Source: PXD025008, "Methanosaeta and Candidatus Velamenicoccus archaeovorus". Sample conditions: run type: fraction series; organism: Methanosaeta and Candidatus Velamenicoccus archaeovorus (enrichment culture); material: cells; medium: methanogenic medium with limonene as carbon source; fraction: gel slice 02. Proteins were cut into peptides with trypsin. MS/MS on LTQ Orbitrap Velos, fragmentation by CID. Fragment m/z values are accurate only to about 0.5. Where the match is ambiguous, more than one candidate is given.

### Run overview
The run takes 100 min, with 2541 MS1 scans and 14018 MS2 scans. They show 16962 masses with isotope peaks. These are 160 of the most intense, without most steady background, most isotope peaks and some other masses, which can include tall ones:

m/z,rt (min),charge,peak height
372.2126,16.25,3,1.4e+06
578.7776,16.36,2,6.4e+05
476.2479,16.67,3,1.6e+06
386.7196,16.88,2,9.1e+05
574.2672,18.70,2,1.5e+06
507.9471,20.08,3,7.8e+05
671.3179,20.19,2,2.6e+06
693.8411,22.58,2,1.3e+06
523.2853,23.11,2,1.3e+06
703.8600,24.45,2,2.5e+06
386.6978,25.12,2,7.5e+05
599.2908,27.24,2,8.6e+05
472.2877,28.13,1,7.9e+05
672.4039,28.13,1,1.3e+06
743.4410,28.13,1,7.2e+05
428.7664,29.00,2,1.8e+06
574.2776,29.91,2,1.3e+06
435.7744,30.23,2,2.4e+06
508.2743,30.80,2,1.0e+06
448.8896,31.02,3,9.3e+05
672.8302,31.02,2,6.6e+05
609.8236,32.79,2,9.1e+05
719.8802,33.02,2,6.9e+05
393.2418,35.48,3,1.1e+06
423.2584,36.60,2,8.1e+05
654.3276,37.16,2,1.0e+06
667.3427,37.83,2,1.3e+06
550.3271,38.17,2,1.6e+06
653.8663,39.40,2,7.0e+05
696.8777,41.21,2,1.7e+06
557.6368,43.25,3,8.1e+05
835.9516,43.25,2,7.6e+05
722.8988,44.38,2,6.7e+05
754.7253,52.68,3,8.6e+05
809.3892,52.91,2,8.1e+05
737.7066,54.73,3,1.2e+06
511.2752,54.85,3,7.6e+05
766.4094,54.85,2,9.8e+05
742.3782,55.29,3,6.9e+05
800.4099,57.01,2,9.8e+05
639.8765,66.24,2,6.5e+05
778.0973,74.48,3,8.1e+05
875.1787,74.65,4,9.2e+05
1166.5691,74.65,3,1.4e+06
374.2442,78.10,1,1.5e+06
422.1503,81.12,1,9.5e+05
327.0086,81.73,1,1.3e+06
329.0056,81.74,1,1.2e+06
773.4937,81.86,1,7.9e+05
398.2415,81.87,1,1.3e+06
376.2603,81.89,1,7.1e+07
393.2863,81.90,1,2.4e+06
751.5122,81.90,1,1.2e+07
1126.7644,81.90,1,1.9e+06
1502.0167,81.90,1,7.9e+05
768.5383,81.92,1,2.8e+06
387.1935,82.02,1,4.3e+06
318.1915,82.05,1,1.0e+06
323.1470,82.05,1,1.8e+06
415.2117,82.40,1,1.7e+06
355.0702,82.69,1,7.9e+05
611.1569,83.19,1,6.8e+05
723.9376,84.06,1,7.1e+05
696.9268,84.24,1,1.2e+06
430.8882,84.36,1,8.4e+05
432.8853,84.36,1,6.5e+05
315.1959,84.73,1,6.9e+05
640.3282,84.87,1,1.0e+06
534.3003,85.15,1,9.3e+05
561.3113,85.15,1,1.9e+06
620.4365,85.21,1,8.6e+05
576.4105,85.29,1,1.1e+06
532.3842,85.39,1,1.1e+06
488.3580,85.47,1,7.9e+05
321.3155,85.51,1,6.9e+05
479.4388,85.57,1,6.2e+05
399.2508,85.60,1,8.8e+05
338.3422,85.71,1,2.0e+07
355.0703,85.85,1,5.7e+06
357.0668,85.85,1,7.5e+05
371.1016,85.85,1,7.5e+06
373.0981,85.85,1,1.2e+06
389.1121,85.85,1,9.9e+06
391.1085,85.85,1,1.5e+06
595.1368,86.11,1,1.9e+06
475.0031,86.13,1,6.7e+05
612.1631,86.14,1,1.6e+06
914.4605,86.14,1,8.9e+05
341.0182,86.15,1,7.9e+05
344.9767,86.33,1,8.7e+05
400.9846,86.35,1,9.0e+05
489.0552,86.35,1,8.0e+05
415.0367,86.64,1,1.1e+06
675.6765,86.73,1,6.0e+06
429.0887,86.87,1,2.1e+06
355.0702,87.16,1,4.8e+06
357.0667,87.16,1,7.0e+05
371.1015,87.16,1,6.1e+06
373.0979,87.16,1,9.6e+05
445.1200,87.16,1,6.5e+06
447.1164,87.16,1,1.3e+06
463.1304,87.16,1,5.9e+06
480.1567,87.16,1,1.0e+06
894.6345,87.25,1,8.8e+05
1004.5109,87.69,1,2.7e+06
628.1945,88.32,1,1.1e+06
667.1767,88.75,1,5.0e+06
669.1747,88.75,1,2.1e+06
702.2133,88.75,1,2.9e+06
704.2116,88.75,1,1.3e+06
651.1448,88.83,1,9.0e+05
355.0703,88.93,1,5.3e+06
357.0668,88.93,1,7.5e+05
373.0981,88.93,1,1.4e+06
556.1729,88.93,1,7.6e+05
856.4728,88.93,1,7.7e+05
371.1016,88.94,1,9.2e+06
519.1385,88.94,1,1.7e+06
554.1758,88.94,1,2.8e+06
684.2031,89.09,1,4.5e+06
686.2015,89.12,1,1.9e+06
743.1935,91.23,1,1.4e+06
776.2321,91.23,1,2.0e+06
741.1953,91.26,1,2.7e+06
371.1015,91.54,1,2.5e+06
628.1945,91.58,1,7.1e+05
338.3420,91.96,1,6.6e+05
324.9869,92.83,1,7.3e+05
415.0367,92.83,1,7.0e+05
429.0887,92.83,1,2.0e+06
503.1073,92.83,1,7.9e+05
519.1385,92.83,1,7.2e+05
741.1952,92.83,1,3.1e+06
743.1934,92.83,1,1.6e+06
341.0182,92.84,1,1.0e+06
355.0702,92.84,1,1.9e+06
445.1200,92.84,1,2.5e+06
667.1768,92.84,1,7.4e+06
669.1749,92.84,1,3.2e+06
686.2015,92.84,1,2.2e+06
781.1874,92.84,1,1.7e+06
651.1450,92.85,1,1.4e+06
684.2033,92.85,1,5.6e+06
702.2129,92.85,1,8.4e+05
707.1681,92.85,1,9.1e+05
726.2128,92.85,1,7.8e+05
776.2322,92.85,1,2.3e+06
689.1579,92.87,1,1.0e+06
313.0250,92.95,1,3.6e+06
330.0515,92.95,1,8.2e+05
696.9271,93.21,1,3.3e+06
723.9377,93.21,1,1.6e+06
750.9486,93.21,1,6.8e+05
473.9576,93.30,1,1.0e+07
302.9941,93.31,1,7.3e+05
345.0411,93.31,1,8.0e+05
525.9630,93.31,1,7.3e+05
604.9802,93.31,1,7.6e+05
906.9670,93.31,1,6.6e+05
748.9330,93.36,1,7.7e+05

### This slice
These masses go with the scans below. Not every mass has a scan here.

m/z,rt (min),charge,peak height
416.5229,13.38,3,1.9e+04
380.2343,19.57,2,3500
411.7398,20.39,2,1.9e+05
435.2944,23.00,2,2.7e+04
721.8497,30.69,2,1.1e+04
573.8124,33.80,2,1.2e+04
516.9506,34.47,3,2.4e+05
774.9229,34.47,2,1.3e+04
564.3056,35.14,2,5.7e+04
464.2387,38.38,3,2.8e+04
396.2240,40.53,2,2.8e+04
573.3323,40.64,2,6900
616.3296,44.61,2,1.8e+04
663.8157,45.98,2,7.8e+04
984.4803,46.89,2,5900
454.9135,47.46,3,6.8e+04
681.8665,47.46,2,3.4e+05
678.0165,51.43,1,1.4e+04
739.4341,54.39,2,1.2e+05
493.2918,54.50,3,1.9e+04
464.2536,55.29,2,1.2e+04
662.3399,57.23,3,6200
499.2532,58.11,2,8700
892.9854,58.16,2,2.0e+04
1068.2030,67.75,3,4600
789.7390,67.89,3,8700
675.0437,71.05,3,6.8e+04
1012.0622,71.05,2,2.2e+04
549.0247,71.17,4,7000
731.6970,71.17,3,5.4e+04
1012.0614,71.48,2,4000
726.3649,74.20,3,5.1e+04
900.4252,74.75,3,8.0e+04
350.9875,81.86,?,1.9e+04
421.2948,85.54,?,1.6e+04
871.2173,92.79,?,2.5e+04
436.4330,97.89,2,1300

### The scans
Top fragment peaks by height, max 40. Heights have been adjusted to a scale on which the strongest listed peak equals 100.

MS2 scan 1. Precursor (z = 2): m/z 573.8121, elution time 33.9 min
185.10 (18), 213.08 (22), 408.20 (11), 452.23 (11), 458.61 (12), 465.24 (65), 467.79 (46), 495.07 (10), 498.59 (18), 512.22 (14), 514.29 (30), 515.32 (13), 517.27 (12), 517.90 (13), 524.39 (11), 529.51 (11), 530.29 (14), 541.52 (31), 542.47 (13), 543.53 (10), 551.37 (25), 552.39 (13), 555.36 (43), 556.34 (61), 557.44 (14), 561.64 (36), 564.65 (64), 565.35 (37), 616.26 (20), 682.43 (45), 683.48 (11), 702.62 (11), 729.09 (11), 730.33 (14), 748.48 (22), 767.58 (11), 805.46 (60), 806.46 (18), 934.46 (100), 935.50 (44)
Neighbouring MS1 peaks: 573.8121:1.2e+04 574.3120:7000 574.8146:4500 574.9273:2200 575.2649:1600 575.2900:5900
Fragment annotation:
408.20: y3
465.24: y4
748.48: y7
805.46: y8
934.46: y9
467.79: y9++
517.27: y10++
213.08: b2
682.43: b7
551.37: b6-H2O
185.10: a2
564.65: precursor-H2O++
683.48: b7 iso1
806.46: y8 iso1
935.50: y9 iso1
Interpretation: LVEGGILGNM[Oxidation]K [99%]

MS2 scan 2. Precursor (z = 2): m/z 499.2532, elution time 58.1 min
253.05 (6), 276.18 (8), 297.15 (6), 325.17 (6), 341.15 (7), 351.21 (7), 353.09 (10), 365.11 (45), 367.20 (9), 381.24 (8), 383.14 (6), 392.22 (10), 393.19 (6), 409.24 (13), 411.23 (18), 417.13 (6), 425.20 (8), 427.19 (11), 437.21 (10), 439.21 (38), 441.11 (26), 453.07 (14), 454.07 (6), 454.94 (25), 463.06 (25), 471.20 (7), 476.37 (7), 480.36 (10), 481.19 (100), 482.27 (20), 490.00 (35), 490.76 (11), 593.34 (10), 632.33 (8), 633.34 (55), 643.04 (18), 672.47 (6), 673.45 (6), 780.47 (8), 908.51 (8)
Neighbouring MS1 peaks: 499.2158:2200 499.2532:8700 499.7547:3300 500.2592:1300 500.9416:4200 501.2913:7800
Fragment annotation:
365.11: y3
392.22: b3
633.34: b5
780.47: b6
908.51: b7
476.37: y4-NH3
490.00: precursor-H2O++
Interpretation: LYDLQFQA [90%]

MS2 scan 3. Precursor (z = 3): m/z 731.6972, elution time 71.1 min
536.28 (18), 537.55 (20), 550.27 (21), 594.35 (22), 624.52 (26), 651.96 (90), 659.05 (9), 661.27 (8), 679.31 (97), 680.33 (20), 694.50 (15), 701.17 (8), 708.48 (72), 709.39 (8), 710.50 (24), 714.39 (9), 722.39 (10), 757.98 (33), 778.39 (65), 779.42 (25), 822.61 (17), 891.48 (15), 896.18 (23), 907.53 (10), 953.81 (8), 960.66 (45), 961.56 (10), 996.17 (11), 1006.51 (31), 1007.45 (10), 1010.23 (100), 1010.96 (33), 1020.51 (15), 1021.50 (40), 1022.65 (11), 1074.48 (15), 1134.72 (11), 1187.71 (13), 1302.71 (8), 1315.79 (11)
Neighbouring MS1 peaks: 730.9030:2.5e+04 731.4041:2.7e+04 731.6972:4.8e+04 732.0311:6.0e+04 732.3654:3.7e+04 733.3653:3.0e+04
Fragment annotation:
550.27: y4
679.31: y5
778.39: y6
891.48: y7
1006.51: y8
1074.48: b9
1187.71: b10
594.35: b10++
1302.71: b11
651.96: b11++
708.48: b12++
757.98: b13++
822.61: b14++
896.18: b15++
960.66: b16++
1010.23: b17++
661.27: y5-H2O
907.53: y15-H2O++
680.33: y5 iso1
779.42: y6 iso1
1007.45: y8 iso1
Interpretation: VDM[Oxidation]VQDKELIDLVEM[Oxidation]EVR [99%]

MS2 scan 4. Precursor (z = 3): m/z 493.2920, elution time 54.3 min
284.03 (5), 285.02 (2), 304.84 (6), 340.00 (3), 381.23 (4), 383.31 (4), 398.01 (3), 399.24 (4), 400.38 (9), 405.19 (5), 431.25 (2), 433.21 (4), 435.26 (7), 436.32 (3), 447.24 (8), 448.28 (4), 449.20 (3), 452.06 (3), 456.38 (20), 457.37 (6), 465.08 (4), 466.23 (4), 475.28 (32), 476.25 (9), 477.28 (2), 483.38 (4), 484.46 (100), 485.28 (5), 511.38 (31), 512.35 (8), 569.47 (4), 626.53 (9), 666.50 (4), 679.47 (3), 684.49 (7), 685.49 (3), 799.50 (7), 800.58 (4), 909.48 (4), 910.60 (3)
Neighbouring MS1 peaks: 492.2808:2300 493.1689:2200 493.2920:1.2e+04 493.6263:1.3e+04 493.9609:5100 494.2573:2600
Fragment annotation:
456.38: y4
569.47: y5
684.49: y6
799.50: y7
400.38: y7++
484.46: y9++
626.53: y12++
511.38: b5
679.47: b7
909.48: b9
475.28: y9-H2O++
483.38: a5
457.37: y4 iso1
512.35: b5 iso1
685.49: y6 iso1
800.58: y7 iso1
910.60: b9 iso1
Interpretation: ILQGVPADDIPVIK [99%]

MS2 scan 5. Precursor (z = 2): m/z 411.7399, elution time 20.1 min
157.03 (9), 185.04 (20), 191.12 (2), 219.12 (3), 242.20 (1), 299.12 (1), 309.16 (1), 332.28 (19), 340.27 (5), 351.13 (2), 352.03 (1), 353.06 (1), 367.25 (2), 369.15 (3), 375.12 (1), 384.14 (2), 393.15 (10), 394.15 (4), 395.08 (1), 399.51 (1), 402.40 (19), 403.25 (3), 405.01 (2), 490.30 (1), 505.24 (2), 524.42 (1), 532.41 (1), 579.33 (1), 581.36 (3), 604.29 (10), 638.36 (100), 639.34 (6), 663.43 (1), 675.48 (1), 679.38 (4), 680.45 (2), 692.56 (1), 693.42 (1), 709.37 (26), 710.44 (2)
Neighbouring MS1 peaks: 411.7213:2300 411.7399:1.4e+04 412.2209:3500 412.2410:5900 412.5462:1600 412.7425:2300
Fragment annotation:
581.36: y5
638.36: y6
709.37: y7
185.04: b2
393.15: y3-H2O
157.03: a2
402.40: precursor-H2O++
639.34: y6 iso1
710.44: y7 iso1
Interpretation: IAGGIYTK [98%]

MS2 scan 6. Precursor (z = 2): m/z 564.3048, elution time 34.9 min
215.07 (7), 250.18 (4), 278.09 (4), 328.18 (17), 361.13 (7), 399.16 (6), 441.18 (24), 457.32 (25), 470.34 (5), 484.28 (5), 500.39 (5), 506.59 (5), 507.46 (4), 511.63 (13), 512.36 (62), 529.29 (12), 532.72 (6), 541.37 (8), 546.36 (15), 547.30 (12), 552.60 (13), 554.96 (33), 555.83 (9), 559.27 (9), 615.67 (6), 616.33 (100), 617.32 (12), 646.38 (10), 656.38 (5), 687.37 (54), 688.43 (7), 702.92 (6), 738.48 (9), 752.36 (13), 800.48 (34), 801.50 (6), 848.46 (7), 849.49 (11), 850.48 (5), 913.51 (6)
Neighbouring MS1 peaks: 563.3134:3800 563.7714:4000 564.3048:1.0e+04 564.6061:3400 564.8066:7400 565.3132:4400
Fragment annotation:
361.13: y3
559.27: y5
616.33: y6
687.37: y7
800.48: y8
913.51: y9
457.32: y9++
215.07: b2
328.18: b3
441.18: b4
512.36: b5
484.28: a5
541.37: a6 or y5-H2O
554.96: precursor-H2O++
617.32: y6 iso1
688.43: y7 iso1
801.50: y8 iso1
Interpretation: DVILAGPTGER [99%]

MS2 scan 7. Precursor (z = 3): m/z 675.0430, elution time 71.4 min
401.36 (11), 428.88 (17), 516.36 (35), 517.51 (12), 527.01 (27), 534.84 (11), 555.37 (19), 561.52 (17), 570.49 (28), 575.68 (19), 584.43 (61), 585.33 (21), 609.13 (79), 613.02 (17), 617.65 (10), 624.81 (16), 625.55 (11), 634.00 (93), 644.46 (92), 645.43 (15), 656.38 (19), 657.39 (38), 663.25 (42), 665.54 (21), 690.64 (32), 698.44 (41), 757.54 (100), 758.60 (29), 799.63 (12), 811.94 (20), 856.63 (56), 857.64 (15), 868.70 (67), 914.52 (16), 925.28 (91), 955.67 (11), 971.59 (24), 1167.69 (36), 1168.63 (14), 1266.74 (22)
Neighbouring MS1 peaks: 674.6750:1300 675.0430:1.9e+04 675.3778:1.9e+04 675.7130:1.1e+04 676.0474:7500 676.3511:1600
Fragment annotation:
401.36: y3
516.36: y4
644.46: y5
757.54: y6
856.63: y7
428.88: y7++
955.67: y8
527.01: y9++
555.37: y10++
613.02: y11++
663.25: y12++
698.44: b7
799.63: b8
914.52: b9
971.59: b10
534.84: b11++
1167.69: b12
584.43: b12++
1266.74: b13
634.00: b13++
690.64: b14++
811.94: b16++
868.70: b17++
925.28: b18++
624.81: b13-H2O++
517.51: y4 iso1
645.43: y5 iso1
758.60: y6 iso1
857.64: y7 iso1
1168.63: b12 iso1
Interpretation: VTAGQQLTDGPVVLQDILR [99%]

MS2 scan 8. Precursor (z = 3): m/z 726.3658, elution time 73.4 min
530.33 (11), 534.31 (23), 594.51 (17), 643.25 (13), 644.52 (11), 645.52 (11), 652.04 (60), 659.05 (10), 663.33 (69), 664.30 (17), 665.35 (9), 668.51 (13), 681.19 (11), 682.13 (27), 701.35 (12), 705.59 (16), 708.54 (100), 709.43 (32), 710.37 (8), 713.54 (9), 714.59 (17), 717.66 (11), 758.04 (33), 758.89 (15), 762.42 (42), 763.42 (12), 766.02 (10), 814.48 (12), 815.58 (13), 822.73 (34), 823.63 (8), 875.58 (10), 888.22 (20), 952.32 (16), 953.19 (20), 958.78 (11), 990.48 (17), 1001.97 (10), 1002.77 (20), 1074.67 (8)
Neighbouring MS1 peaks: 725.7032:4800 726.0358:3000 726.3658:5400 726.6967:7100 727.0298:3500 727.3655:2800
Relative to scan 3, the neutral mass is about 15.99 Da lighter. The peaks in common include scan 3's b9, b10++, b11++, b12++, b13++ and b14++. Shifted by that mass, divided by the ion's charge: scan 3's b15++ to 888.22, b17++ to 1001.97, y4 to 534.31, y5 to 663.33, y6 to 762.42.
Fragment annotation:
534.31: y4
663.33: y5
762.42: y6
875.58: y7
990.48: y8
1074.67: b9
594.51: b10++
652.04: b11++
708.54: b12++
758.04: b13++
822.73: b14++
888.22: b15++
1001.97: b17++
664.30: y5 iso1
763.42: y6 iso1
Interpretation: VDM[Oxidation]VQDKELIDLVEMEVR [99%]

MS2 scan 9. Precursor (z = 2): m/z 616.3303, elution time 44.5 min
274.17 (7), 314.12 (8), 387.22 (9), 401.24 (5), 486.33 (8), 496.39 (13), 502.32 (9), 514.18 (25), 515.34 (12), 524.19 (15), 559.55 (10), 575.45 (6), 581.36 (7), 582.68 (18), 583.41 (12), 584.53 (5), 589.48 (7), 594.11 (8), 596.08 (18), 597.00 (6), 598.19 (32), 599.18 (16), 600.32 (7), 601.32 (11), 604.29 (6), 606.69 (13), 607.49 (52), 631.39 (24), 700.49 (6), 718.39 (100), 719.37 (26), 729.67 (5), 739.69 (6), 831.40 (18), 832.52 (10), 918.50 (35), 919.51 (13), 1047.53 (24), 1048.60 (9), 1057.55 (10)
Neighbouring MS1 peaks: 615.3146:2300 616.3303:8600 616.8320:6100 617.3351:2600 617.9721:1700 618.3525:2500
Fragment annotation:
274.17: y2
387.22: y3
502.32: y4
631.39: y5
718.39: y6
831.40: y7
918.50: y8
1047.53: y9
524.19: y9++
314.12: b3
401.24: b4
514.18: b5
601.32: b6
1057.55: b10
700.49: y6-H2O
486.33: a5
607.49: precursor-H2O++
719.37: y6 iso1
832.52: y7 iso1
919.51: y8 iso1
1048.60: y9 iso1
Interpretation: LAESLSEDLVR [99%]

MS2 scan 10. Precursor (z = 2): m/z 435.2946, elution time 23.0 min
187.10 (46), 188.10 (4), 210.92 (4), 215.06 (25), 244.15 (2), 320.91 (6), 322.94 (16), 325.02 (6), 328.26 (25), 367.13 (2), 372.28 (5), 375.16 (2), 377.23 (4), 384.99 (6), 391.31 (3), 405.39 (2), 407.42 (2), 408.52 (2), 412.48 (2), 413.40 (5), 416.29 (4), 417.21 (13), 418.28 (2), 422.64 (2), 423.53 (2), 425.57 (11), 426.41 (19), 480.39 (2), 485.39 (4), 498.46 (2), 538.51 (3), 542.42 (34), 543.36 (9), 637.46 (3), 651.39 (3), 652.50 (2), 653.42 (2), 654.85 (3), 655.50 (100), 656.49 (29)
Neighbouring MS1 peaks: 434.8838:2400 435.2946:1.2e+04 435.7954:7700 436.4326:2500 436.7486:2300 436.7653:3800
Fragment annotation:
244.15: y2
372.28: y3
485.39: y4
542.42: y5
655.50: y6
215.06: b2
328.26: b3
498.46: b5
637.46: y6-H2O
480.39: b5-H2O
187.10: a2
426.41: precursor-H2O++
543.36: y5 iso1
656.49: y6 iso1
Interpretation: TILGIKPK [99%]

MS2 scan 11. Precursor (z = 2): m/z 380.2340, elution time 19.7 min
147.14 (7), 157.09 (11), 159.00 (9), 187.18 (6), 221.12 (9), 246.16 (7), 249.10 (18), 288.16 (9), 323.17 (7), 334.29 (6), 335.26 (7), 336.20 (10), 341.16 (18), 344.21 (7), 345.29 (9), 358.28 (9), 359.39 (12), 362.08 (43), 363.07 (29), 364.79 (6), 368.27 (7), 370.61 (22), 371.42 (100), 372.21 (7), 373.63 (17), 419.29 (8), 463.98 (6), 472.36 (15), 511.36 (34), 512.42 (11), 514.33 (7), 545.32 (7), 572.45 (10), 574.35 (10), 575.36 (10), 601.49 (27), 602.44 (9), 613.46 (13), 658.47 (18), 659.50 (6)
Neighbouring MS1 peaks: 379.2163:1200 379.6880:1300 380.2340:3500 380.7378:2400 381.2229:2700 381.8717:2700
Fragment annotation:
147.14: y1
246.16: y2
359.39: y3
472.36: y4
601.49: y5
658.47: y6
159.00: b2
288.16: b3
514.33: b5
613.46: b6
371.42: precursor-H2O++
602.44: y5 iso1
659.50: y6 iso1
Interpretation: TGEIIVK [99%]

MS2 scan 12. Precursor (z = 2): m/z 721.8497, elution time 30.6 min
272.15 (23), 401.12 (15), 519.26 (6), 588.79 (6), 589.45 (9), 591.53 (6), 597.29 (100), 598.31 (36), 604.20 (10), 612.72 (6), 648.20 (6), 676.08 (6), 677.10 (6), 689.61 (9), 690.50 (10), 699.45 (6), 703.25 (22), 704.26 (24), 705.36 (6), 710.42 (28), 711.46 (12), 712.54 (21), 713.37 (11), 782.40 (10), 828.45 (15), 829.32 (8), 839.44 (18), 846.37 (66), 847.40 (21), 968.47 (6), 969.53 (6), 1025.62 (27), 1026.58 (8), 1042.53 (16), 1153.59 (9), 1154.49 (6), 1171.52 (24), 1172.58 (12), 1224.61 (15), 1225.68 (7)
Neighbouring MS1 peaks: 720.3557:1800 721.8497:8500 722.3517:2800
Fragment annotation:
272.15: y2
597.29: y5
710.42: y6
839.44: y7
968.47: y8
1025.62: y9
1153.59: y10
1224.61: y11
612.72: y11++
604.20: b6
846.37: b8
1042.53: b10
1171.52: b11
401.12: b4-NH3 or y3
598.31: y5 iso1
711.46: y6 iso1
847.40: b8 iso1
1026.58: y9 iso1
1172.58: b11 iso1
1225.68: y11 iso1
Interpretation: AM[Oxidation]AQGEELPVEPR [99%]

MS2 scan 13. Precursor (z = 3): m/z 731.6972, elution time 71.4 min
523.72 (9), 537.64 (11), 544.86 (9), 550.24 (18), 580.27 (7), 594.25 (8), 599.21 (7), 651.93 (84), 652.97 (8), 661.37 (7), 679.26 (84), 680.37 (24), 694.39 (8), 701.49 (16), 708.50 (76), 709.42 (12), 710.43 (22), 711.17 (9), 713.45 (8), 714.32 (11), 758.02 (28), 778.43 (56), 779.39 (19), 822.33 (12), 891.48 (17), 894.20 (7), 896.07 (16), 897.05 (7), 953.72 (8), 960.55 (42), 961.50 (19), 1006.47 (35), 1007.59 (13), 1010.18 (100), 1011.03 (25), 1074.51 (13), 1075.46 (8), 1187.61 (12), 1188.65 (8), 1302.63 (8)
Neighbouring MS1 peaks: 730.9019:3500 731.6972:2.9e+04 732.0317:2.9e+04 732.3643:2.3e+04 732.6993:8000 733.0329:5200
The same precursor as scan 3 and at about the same time. Shared peaks include scan 3's b15++, b16++, b17++, y4, y5, y6, y7 and y8.
Fragment annotation:
550.24: y4
679.26: y5
778.43: y6
891.48: y7
1006.47: y8
1074.51: b9
537.64: b9++
1187.61: b10
594.25: b10++
1302.63: b11
651.93: b11++
708.50: b12++
758.02: b13++
822.33: b14++
896.07: b15++
960.55: b16++
1010.18: b17++
661.37: y5-H2O
680.37: y5 iso1
779.39: y6 iso1
1007.59: y8 iso1
1075.46: b9 iso1
1188.65: b10 iso1
Interpretation: VDM[Oxidation]VQDKELIDLVEM[Oxidation]EVR [99%]

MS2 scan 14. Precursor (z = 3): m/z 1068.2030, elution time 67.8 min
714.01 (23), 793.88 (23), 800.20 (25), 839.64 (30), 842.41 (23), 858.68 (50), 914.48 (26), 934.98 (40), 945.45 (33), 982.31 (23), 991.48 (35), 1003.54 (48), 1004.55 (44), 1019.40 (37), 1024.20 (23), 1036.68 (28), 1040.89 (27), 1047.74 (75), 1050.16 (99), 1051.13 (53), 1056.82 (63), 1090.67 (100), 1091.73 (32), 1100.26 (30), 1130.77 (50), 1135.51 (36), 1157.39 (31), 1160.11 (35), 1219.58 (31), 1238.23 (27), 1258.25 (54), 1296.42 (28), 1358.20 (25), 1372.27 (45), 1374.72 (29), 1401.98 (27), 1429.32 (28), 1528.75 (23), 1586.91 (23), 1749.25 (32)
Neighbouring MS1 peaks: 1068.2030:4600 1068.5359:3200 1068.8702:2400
Fragment annotation:
1003.54: y9
1090.67: y10
1374.72: y13
982.31: y18++
1586.91: b14
793.88: b14++
858.68: b15++
1056.82: b19++
1258.25: b23++
1372.27: b25++
1528.75: b28++
1036.68: b9-H2O
1091.73: y10 iso1
Interpretation: ALNDLDRQQNASFIQ[Deamidated]LGNLSGEEEVLAEK [30%]; ALNDLDRQQNASFIQLGNLSGEEEVLAEK picked at isotope +1 [15%]; ALN[Deamidated]DLDRQQNASFIQLGNLSGEEEVLAEK [10%]; ALNDLDRQQN[Deamidated]ASFIQLGNLSGEEEVLAEK [10%]

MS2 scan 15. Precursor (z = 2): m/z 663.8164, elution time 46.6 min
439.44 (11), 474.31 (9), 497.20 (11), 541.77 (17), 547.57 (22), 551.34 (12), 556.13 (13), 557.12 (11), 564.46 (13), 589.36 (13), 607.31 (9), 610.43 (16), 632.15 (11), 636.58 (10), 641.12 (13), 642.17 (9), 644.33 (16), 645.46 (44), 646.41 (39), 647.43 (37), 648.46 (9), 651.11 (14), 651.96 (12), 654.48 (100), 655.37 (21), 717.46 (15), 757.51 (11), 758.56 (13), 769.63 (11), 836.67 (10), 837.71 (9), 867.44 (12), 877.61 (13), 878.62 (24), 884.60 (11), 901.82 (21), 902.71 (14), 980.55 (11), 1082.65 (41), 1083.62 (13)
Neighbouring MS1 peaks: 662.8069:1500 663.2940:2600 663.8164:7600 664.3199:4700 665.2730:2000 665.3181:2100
Fragment annotation:
589.36: y5
717.46: y6
497.20: b4
610.43: b5
867.44: b7
980.55: b8
654.48: precursor-H2O++
Interpretation: [Gln->pyro-Glu]-QQQELQELDGR [95%]

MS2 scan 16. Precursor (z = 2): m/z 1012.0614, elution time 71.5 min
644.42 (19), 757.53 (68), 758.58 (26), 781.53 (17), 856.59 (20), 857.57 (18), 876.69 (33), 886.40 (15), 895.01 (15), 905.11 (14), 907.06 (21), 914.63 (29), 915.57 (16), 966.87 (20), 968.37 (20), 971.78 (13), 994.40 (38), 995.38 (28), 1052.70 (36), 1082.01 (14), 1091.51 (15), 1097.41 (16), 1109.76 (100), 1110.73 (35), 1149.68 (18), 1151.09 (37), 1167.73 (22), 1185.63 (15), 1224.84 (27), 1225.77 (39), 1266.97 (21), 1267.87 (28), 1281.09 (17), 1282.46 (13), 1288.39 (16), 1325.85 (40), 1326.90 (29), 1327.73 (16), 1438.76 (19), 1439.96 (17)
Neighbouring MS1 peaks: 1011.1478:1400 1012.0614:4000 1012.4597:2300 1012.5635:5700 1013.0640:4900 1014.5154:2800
The same neutral mass as scan 7, at another charge and at about the same time. Shared peaks include scan 7's b9, b12, y5, y6 and y7.
Fragment annotation:
644.42: y5
757.53: y6
856.59: y7
1052.70: y9
1109.76: y10
1224.84: y11
1325.85: y12
1438.76: y13
876.69: y16++
914.63: b9
1167.73: b12
781.53: b8-H2O
1149.68: b12-H2O
758.58: y6 iso1
915.57: b9 iso1
1110.73: y10 iso1
1326.90: y12 iso1
1439.96: y13 iso1
Interpretation: VTAGQQLTDGPVVLQDILR [99%]

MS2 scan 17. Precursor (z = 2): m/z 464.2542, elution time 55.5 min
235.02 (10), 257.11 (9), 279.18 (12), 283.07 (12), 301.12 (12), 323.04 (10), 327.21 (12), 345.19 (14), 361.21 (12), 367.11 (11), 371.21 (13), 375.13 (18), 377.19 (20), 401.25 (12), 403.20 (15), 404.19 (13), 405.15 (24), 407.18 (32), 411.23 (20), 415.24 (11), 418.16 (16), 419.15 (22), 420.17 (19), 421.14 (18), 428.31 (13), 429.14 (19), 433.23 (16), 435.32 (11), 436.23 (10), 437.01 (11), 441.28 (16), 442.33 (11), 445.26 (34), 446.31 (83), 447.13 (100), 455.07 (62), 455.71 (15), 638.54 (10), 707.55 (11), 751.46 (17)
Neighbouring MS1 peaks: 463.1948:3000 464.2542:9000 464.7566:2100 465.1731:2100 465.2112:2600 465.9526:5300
Fragment annotation: no ion series assigned
Interpretation: not identified

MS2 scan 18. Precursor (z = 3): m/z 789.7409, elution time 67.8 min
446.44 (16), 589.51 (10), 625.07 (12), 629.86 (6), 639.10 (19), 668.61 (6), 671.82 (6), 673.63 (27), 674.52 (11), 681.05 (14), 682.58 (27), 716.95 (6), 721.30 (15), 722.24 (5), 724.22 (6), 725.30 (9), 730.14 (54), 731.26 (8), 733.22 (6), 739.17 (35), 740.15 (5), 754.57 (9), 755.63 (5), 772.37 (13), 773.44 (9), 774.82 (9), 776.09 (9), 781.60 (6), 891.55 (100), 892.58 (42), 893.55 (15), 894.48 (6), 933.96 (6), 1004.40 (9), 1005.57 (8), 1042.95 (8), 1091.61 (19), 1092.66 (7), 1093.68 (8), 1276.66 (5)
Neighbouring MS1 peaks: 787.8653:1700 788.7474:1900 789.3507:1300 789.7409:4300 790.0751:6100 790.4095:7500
Fragment annotation:
681.05: y6
891.55: y8
1004.40: y9
1091.61: y10
1042.95: y19++
733.22: y20+++
589.51: b11++
1276.66: b12
639.10: b12++
682.58: b13++
772.37: b7-NH3
629.86: b12-H2O++
739.17: b14++ or y14++
892.58: y8 iso1
1092.66: y10 iso1
Interpretation: LGIDFDKTTGEVSLPINASFDK [90%]

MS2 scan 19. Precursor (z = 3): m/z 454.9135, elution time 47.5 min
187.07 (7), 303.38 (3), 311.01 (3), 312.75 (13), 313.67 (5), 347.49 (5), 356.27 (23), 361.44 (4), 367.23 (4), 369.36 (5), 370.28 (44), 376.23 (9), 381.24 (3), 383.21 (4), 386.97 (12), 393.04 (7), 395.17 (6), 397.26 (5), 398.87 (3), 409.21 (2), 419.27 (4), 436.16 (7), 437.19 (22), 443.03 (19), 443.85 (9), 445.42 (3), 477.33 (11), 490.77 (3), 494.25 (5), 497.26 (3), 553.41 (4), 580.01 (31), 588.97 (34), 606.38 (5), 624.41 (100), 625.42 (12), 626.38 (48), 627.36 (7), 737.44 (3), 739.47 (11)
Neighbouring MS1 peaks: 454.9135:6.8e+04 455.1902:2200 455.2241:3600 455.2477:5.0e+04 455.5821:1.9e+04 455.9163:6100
Fragment annotation:
376.23: y4
477.33: y5
624.41: y6
312.75: y6++
737.44: y7
369.36: y7++
490.77: y9++
588.97: y11++
187.07: b2
383.21: b4
497.26: b5
626.38: b6
739.47: b7
370.28: b7++
606.38: y6-H2O
580.01: y11-H2O++
625.42: y6 iso1
627.36: b6 iso1
Interpretation: VSPVNEIFTGTAK [99%]

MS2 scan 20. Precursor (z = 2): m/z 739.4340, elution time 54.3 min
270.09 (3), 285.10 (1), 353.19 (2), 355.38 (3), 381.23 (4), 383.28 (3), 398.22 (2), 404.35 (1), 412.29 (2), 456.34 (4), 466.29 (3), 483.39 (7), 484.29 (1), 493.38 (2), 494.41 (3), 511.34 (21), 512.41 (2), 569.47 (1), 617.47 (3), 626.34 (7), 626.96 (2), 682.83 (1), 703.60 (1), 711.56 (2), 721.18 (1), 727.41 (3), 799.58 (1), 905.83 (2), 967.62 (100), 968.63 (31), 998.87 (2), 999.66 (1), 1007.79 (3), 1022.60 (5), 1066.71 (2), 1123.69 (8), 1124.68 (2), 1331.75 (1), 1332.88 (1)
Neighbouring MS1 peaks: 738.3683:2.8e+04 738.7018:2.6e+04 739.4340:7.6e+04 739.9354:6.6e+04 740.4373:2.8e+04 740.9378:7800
Same neutral mass as scan 4, in a different charge state and at about the same time. The peaks in common include scan 4's b5, y4, y5 and y12++.
Fragment annotation:
456.34: y4
569.47: y5
967.62: y9
1123.69: y11
626.34: y12++
355.38: b3
412.29: b4
511.34: b5
1022.60: b10
617.47: y12-H2O++
493.38: b5-H2O
494.41: b5-NH3
483.39: a5
512.41: b5 iso1
968.63: y9 iso1
1124.68: y11 iso1
Interpretation: ILQGVPADDIPVIK [99%]

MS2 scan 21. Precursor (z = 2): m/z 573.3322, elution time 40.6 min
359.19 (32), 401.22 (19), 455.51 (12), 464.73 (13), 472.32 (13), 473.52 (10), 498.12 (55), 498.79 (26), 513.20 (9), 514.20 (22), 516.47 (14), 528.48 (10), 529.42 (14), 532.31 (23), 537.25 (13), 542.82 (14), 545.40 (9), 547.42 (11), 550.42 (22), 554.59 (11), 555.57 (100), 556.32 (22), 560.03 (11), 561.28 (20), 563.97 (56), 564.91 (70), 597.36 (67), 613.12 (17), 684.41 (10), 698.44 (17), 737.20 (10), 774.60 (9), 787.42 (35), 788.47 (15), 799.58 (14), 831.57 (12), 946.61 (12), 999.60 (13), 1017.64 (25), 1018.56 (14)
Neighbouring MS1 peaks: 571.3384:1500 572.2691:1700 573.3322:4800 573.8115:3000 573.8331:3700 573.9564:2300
Fragment annotation:
359.19: y3
472.32: y4
684.41: y6
831.57: y7
1017.64: y9
787.42: b7
999.60: b9
563.97: precursor-H2O++
788.47: b7 iso1
1018.56: y9 iso1
Interpretation: KGEFIVLPDK [99%]

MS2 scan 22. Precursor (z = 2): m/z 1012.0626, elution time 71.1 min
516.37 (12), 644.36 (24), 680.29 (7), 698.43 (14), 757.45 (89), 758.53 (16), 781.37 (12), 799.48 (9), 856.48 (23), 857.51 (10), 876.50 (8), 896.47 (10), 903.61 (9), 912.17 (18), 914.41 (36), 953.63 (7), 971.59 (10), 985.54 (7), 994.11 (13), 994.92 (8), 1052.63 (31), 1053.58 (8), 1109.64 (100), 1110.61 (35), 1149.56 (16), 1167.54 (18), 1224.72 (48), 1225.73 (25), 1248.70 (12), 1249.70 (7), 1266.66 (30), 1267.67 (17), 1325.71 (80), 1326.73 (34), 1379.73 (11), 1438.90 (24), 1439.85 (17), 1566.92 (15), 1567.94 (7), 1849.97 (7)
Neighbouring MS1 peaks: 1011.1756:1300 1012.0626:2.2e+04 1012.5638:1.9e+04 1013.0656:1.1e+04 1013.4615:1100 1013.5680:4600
The same precursor as scan 16 and at about the same time. The peaks in common include scan 16's y6, y7, y9, y10, y11, y12, y13 and y16++.
Fragment annotation:
516.37: y4
644.36: y5
757.45: y6
856.48: y7
1052.63: y9
1109.64: y10
1224.72: y11
1325.71: y12
1438.90: y13
1566.92: y14
876.50: y16++
912.17: y17++
698.43: b7
799.48: b8
914.41: b9
971.59: b10
1167.54: b12
1266.66: b13
1379.73: b14
680.29: b7-H2O
781.37: b8-H2O
896.47: b9-H2O
1149.56: b12-H2O
1248.70: b13-H2O
758.53: y6 iso1
857.51: y7 iso1
1053.58: y9 iso1
1110.61: y10 iso1
1225.73: y11 iso1
1267.67: b13 iso1
1326.73: y12 iso1
1439.85: y13 iso1
1567.94: y14 iso1
Interpretation: VTAGQQLTDGPVVLQDILR [99%]

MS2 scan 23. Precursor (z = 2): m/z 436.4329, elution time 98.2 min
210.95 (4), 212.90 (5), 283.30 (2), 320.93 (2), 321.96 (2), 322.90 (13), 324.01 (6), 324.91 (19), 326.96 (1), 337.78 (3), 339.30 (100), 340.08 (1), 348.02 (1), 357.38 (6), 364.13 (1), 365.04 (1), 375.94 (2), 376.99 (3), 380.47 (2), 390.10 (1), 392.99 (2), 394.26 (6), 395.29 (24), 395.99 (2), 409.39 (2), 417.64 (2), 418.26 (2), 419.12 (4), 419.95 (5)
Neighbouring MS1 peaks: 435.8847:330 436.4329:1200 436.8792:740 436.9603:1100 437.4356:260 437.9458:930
Fragment annotation: no ion series assigned
Interpretation: not identified

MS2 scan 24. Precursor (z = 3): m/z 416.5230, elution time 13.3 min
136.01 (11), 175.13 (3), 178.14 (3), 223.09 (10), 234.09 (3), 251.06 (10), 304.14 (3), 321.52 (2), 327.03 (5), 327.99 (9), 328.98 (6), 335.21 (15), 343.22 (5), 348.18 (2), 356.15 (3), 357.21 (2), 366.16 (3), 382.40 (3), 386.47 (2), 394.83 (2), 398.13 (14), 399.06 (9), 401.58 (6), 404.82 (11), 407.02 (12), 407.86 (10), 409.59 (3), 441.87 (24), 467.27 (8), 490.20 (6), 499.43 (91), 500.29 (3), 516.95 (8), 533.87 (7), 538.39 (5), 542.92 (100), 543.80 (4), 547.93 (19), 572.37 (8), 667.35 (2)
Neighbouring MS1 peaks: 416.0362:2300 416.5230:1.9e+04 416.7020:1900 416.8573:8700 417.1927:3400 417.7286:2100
Fragment annotation:
175.13: y1
304.14: y2
467.27: y3
538.39: y4
667.35: y5
398.13: y6++
441.87: y7++
499.43: y8++
542.92: y9++
251.06: b2
366.16: b3
348.18: b3-H2O
223.09: a2
136.01: Y immonium
Interpretation: YSDSKEAYER [99%]

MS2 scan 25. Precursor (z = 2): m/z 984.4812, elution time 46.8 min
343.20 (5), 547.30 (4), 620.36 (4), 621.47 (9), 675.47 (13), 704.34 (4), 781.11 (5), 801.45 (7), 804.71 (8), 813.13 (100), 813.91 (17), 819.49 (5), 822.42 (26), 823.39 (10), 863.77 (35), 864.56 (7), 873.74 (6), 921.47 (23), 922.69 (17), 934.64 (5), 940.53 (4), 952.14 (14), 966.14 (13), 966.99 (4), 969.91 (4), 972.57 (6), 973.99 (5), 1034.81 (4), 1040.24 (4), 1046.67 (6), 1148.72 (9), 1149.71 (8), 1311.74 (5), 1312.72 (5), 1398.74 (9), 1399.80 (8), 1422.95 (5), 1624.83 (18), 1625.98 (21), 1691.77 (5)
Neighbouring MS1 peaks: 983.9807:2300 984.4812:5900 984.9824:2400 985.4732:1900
Fragment annotation:
547.30: y5
675.47: y6
822.42: y7
921.47: y8
1148.72: y10
1311.74: y11
1398.74: y12
1624.83: y14
813.13: y14++
863.77: y15++
343.20: b4
819.49: b8
1046.67: b10
1691.77: b16
801.45: b8-H2O
823.39: y7 iso1
1149.71: y10 iso1
1399.80: y12 iso1
1625.98: y14 iso1
Interpretation: AGITPESYNIVM[Oxidation]QGDVTR picked at isotope +1 [99%]

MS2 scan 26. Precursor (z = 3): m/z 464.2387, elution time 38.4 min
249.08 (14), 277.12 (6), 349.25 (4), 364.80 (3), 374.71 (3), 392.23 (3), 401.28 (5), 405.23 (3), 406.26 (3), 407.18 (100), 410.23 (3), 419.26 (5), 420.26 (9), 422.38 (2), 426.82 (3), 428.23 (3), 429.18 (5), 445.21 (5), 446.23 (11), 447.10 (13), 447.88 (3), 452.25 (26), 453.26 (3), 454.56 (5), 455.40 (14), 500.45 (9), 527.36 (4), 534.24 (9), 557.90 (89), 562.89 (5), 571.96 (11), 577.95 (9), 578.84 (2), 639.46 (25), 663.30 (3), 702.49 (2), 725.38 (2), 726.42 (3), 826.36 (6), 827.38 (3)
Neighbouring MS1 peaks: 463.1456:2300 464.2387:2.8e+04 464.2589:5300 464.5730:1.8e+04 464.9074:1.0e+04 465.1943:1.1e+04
Fragment annotation:
447.10: y4
534.24: y5
374.71: y7++
410.23: y8++
420.26: b8-H2O++
571.96: y11-H2O++ or b5
Interpretation: TEELVATISEGNK [90%]

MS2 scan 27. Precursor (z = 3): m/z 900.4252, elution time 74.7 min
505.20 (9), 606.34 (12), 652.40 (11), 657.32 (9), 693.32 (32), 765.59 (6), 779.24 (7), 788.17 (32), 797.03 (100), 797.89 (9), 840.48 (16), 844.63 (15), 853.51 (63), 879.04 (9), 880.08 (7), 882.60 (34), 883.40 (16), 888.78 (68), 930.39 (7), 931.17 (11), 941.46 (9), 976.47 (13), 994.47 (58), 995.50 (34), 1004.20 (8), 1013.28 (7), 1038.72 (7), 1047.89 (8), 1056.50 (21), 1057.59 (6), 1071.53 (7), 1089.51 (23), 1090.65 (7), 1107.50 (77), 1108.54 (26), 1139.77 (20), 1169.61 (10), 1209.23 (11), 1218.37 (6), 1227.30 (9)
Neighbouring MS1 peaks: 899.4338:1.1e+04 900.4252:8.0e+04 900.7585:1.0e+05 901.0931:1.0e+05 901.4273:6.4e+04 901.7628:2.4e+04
Fragment annotation:
505.20: y4
606.34: y5
693.32: y6
840.48: y7
941.46: y8
1056.50: y9
1169.61: y10
797.03: y13++
853.51: y14++
1227.30: y21++
994.47: b9
1107.50: b10
930.39: b16++
1004.20: b17++
844.63: y14-H2O++
976.47: b9-H2O
1038.72: b18-H2O++
1139.77: b20-H2O++
995.50: b9 iso1
1057.59: y9 iso1
1108.54: b10 iso1
Interpretation: FVDSDDTTLLPYYLDTFSTTEQK [90%]

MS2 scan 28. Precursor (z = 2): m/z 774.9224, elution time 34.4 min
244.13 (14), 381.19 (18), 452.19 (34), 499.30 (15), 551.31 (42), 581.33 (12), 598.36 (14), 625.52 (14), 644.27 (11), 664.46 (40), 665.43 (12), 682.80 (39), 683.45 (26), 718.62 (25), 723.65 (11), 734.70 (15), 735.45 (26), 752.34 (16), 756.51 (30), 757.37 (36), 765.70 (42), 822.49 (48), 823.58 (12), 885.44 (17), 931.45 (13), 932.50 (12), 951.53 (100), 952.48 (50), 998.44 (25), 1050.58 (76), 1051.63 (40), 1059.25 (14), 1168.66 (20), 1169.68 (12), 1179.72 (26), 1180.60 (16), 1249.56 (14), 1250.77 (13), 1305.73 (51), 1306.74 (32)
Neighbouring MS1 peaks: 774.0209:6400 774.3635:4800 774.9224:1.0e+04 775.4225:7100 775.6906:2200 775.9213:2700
Fragment annotation:
244.13: y2
381.19: y3
452.19: y4
551.31: y5
664.46: y6
735.45: y7
822.49: y8
951.53: y9
1050.58: y10
1179.72: y11
682.80: y13++
718.62: y14++
499.30: b5
598.36: b6
885.44: b9
998.44: b10
1168.66: b12
1305.73: b13
581.33: b6-NH3
765.70: precursor-H2O++
665.43: y6 iso1
823.58: y8 iso1
952.48: y9 iso1
1051.63: y10 iso1
1169.68: b12 iso1
1180.60: y11 iso1
1306.74: b13 iso1
Interpretation: IANAEVESALVAHPK [99%]

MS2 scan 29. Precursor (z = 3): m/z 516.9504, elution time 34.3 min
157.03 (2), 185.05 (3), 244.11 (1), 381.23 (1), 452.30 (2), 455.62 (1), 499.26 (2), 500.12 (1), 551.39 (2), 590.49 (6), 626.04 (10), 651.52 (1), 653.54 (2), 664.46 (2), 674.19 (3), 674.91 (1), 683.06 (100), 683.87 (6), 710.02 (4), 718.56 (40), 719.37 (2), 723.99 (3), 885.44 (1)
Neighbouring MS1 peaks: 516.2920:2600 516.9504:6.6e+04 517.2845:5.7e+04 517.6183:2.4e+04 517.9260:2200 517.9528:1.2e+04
The same neutral mass as scan 28, in a different charge state and at about the same time. Recurring here: that scan's b5, b9, y3, y4, y5, y6, y13++ and y14++.
Fragment annotation:
381.23: y3
452.30: y4
551.39: y5
664.46: y6
590.49: y11++
626.04: y12++
683.06: y13++
718.56: y14++
185.05: b2
499.26: b5
885.44: b9
Interpretation: IANAEVESALVAHPK [99%]

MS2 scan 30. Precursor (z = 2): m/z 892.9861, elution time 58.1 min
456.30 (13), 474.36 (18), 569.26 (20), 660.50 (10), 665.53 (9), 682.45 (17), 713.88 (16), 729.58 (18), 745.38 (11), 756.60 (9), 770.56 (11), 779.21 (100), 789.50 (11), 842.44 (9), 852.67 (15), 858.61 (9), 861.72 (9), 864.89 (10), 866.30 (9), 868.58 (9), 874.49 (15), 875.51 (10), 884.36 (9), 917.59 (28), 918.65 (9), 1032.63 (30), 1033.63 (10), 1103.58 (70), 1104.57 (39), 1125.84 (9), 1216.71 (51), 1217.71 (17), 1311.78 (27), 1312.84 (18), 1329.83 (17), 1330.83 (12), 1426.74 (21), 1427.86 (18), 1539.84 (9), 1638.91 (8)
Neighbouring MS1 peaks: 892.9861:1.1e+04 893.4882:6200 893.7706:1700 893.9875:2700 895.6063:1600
Fragment annotation:
474.36: y4
660.50: y6
789.50: y7
917.59: y8
1032.63: y9
1103.58: y10
1216.71: y11
1329.83: y12
729.58: y13++
779.21: y14++
456.30: b4
569.26: b5
682.45: b6
868.58: b8
1311.78: b12
1426.74: b13
713.88: b13++
1539.84: b14
1638.91: b15
665.53: b6-NH3 or y12++
884.36: precursor-H2O++
918.65: y8 iso1
1033.63: y9 iso1
1104.57: y10 iso1
1217.71: y11 iso1
1312.84: b12 iso1
1330.83: y12 iso1
1427.86: b13 iso1
Interpretation: LDVQLIADKEADDLVK [99%]

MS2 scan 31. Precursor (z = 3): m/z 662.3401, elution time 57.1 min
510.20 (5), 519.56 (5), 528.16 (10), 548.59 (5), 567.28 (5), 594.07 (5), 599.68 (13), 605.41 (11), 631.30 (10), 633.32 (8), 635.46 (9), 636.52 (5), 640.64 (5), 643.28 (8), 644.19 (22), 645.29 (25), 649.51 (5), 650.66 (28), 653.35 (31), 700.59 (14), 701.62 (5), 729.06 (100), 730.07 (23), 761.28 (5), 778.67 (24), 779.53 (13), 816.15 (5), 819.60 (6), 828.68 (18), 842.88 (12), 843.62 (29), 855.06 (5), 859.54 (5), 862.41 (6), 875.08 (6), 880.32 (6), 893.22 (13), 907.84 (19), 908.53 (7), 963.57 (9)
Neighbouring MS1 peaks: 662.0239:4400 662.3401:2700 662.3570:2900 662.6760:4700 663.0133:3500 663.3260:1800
Fragment annotation:
633.32: y5
761.28: y6
862.41: y7
963.57: y8
567.28: y10++
631.30: y11++
828.68: y15++
893.22: y16++
653.35: b6
635.46: b6-H2O
Interpretation: SIEPLIAQGLTTQDEVDR [90%]

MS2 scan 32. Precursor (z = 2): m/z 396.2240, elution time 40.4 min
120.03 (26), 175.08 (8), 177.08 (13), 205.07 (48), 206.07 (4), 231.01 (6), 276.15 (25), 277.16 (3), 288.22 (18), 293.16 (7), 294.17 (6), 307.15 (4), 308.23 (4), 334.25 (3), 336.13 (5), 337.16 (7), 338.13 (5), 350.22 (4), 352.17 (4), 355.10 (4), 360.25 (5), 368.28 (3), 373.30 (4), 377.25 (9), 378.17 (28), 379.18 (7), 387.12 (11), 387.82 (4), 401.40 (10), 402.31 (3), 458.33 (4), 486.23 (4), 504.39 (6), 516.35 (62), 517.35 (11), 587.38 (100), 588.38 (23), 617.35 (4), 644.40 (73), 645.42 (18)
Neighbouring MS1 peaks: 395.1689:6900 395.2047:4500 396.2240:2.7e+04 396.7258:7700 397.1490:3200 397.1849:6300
Fragment annotation:
175.08: y1
288.22: y2
401.40: y3
516.35: y4
587.38: y5
644.40: y6
205.07: b2
276.15: b3
504.39: b5
617.35: b6
486.23: b5-H2O
177.08: a2
387.12: precursor-H2O++
402.31: y3 iso1
517.35: y4 iso1
588.38: y5 iso1
645.42: y6 iso1
Interpretation: FGADILR [95%]

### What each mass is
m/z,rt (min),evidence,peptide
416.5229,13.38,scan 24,YSDSKEAYER
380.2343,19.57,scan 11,TGEIIVK
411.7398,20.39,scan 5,IAGGIYTK
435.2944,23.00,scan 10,TILGIKPK
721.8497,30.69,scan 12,AM[Oxidation]AQGEELPVEPR
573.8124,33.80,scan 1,LVEGGILGNM[Oxidation]K
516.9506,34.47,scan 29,IANAEVESALVAHPK
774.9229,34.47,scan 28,IANAEVESALVAHPK
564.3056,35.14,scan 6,DVILAGPTGER
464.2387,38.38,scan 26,TEELVATISEGNK
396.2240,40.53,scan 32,FGADILR
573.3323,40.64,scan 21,KGEFIVLPDK
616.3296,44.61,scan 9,LAESLSEDLVR
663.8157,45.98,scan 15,[Gln->pyro-Glu]-QQQELQELDGR
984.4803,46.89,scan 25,AGITPESYNIVM[Oxidation]QGDVTR picked at isotope +1
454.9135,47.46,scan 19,VSPVNEIFTGTAK
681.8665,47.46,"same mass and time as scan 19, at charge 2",VSPVNEIFTGTAK
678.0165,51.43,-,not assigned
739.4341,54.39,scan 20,ILQGVPADDIPVIK
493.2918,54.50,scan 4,ILQGVPADDIPVIK
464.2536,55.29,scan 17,not assigned
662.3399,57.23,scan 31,SIEPLIAQGLTTQDEVDR
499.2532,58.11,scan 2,LYDLQFQA
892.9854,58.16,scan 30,LDVQLIADKEADDLVK
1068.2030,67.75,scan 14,ALNDLDRQQNASFIQ[Deamidated]LGNLSGEEEVLAEK (only a guess)
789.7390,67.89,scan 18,LGIDFDKTTGEVSLPINASFDK
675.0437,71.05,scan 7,VTAGQQLTDGPVVLQDILR
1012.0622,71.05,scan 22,VTAGQQLTDGPVVLQDILR
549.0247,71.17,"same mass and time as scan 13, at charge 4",VDM[Oxidation]VQDKELIDLVEM[Oxidation]EVR
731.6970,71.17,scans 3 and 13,VDM[Oxidation]VQDKELIDLVEM[Oxidation]EVR
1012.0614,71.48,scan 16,VTAGQQLTDGPVVLQDILR
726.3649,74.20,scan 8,VDM[Oxidation]VQDKELIDLVEMEVR
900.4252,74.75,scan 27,FVDSDDTTLLPYYLDTFSTTEQK
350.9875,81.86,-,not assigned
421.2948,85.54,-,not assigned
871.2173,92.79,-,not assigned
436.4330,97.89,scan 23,not assigned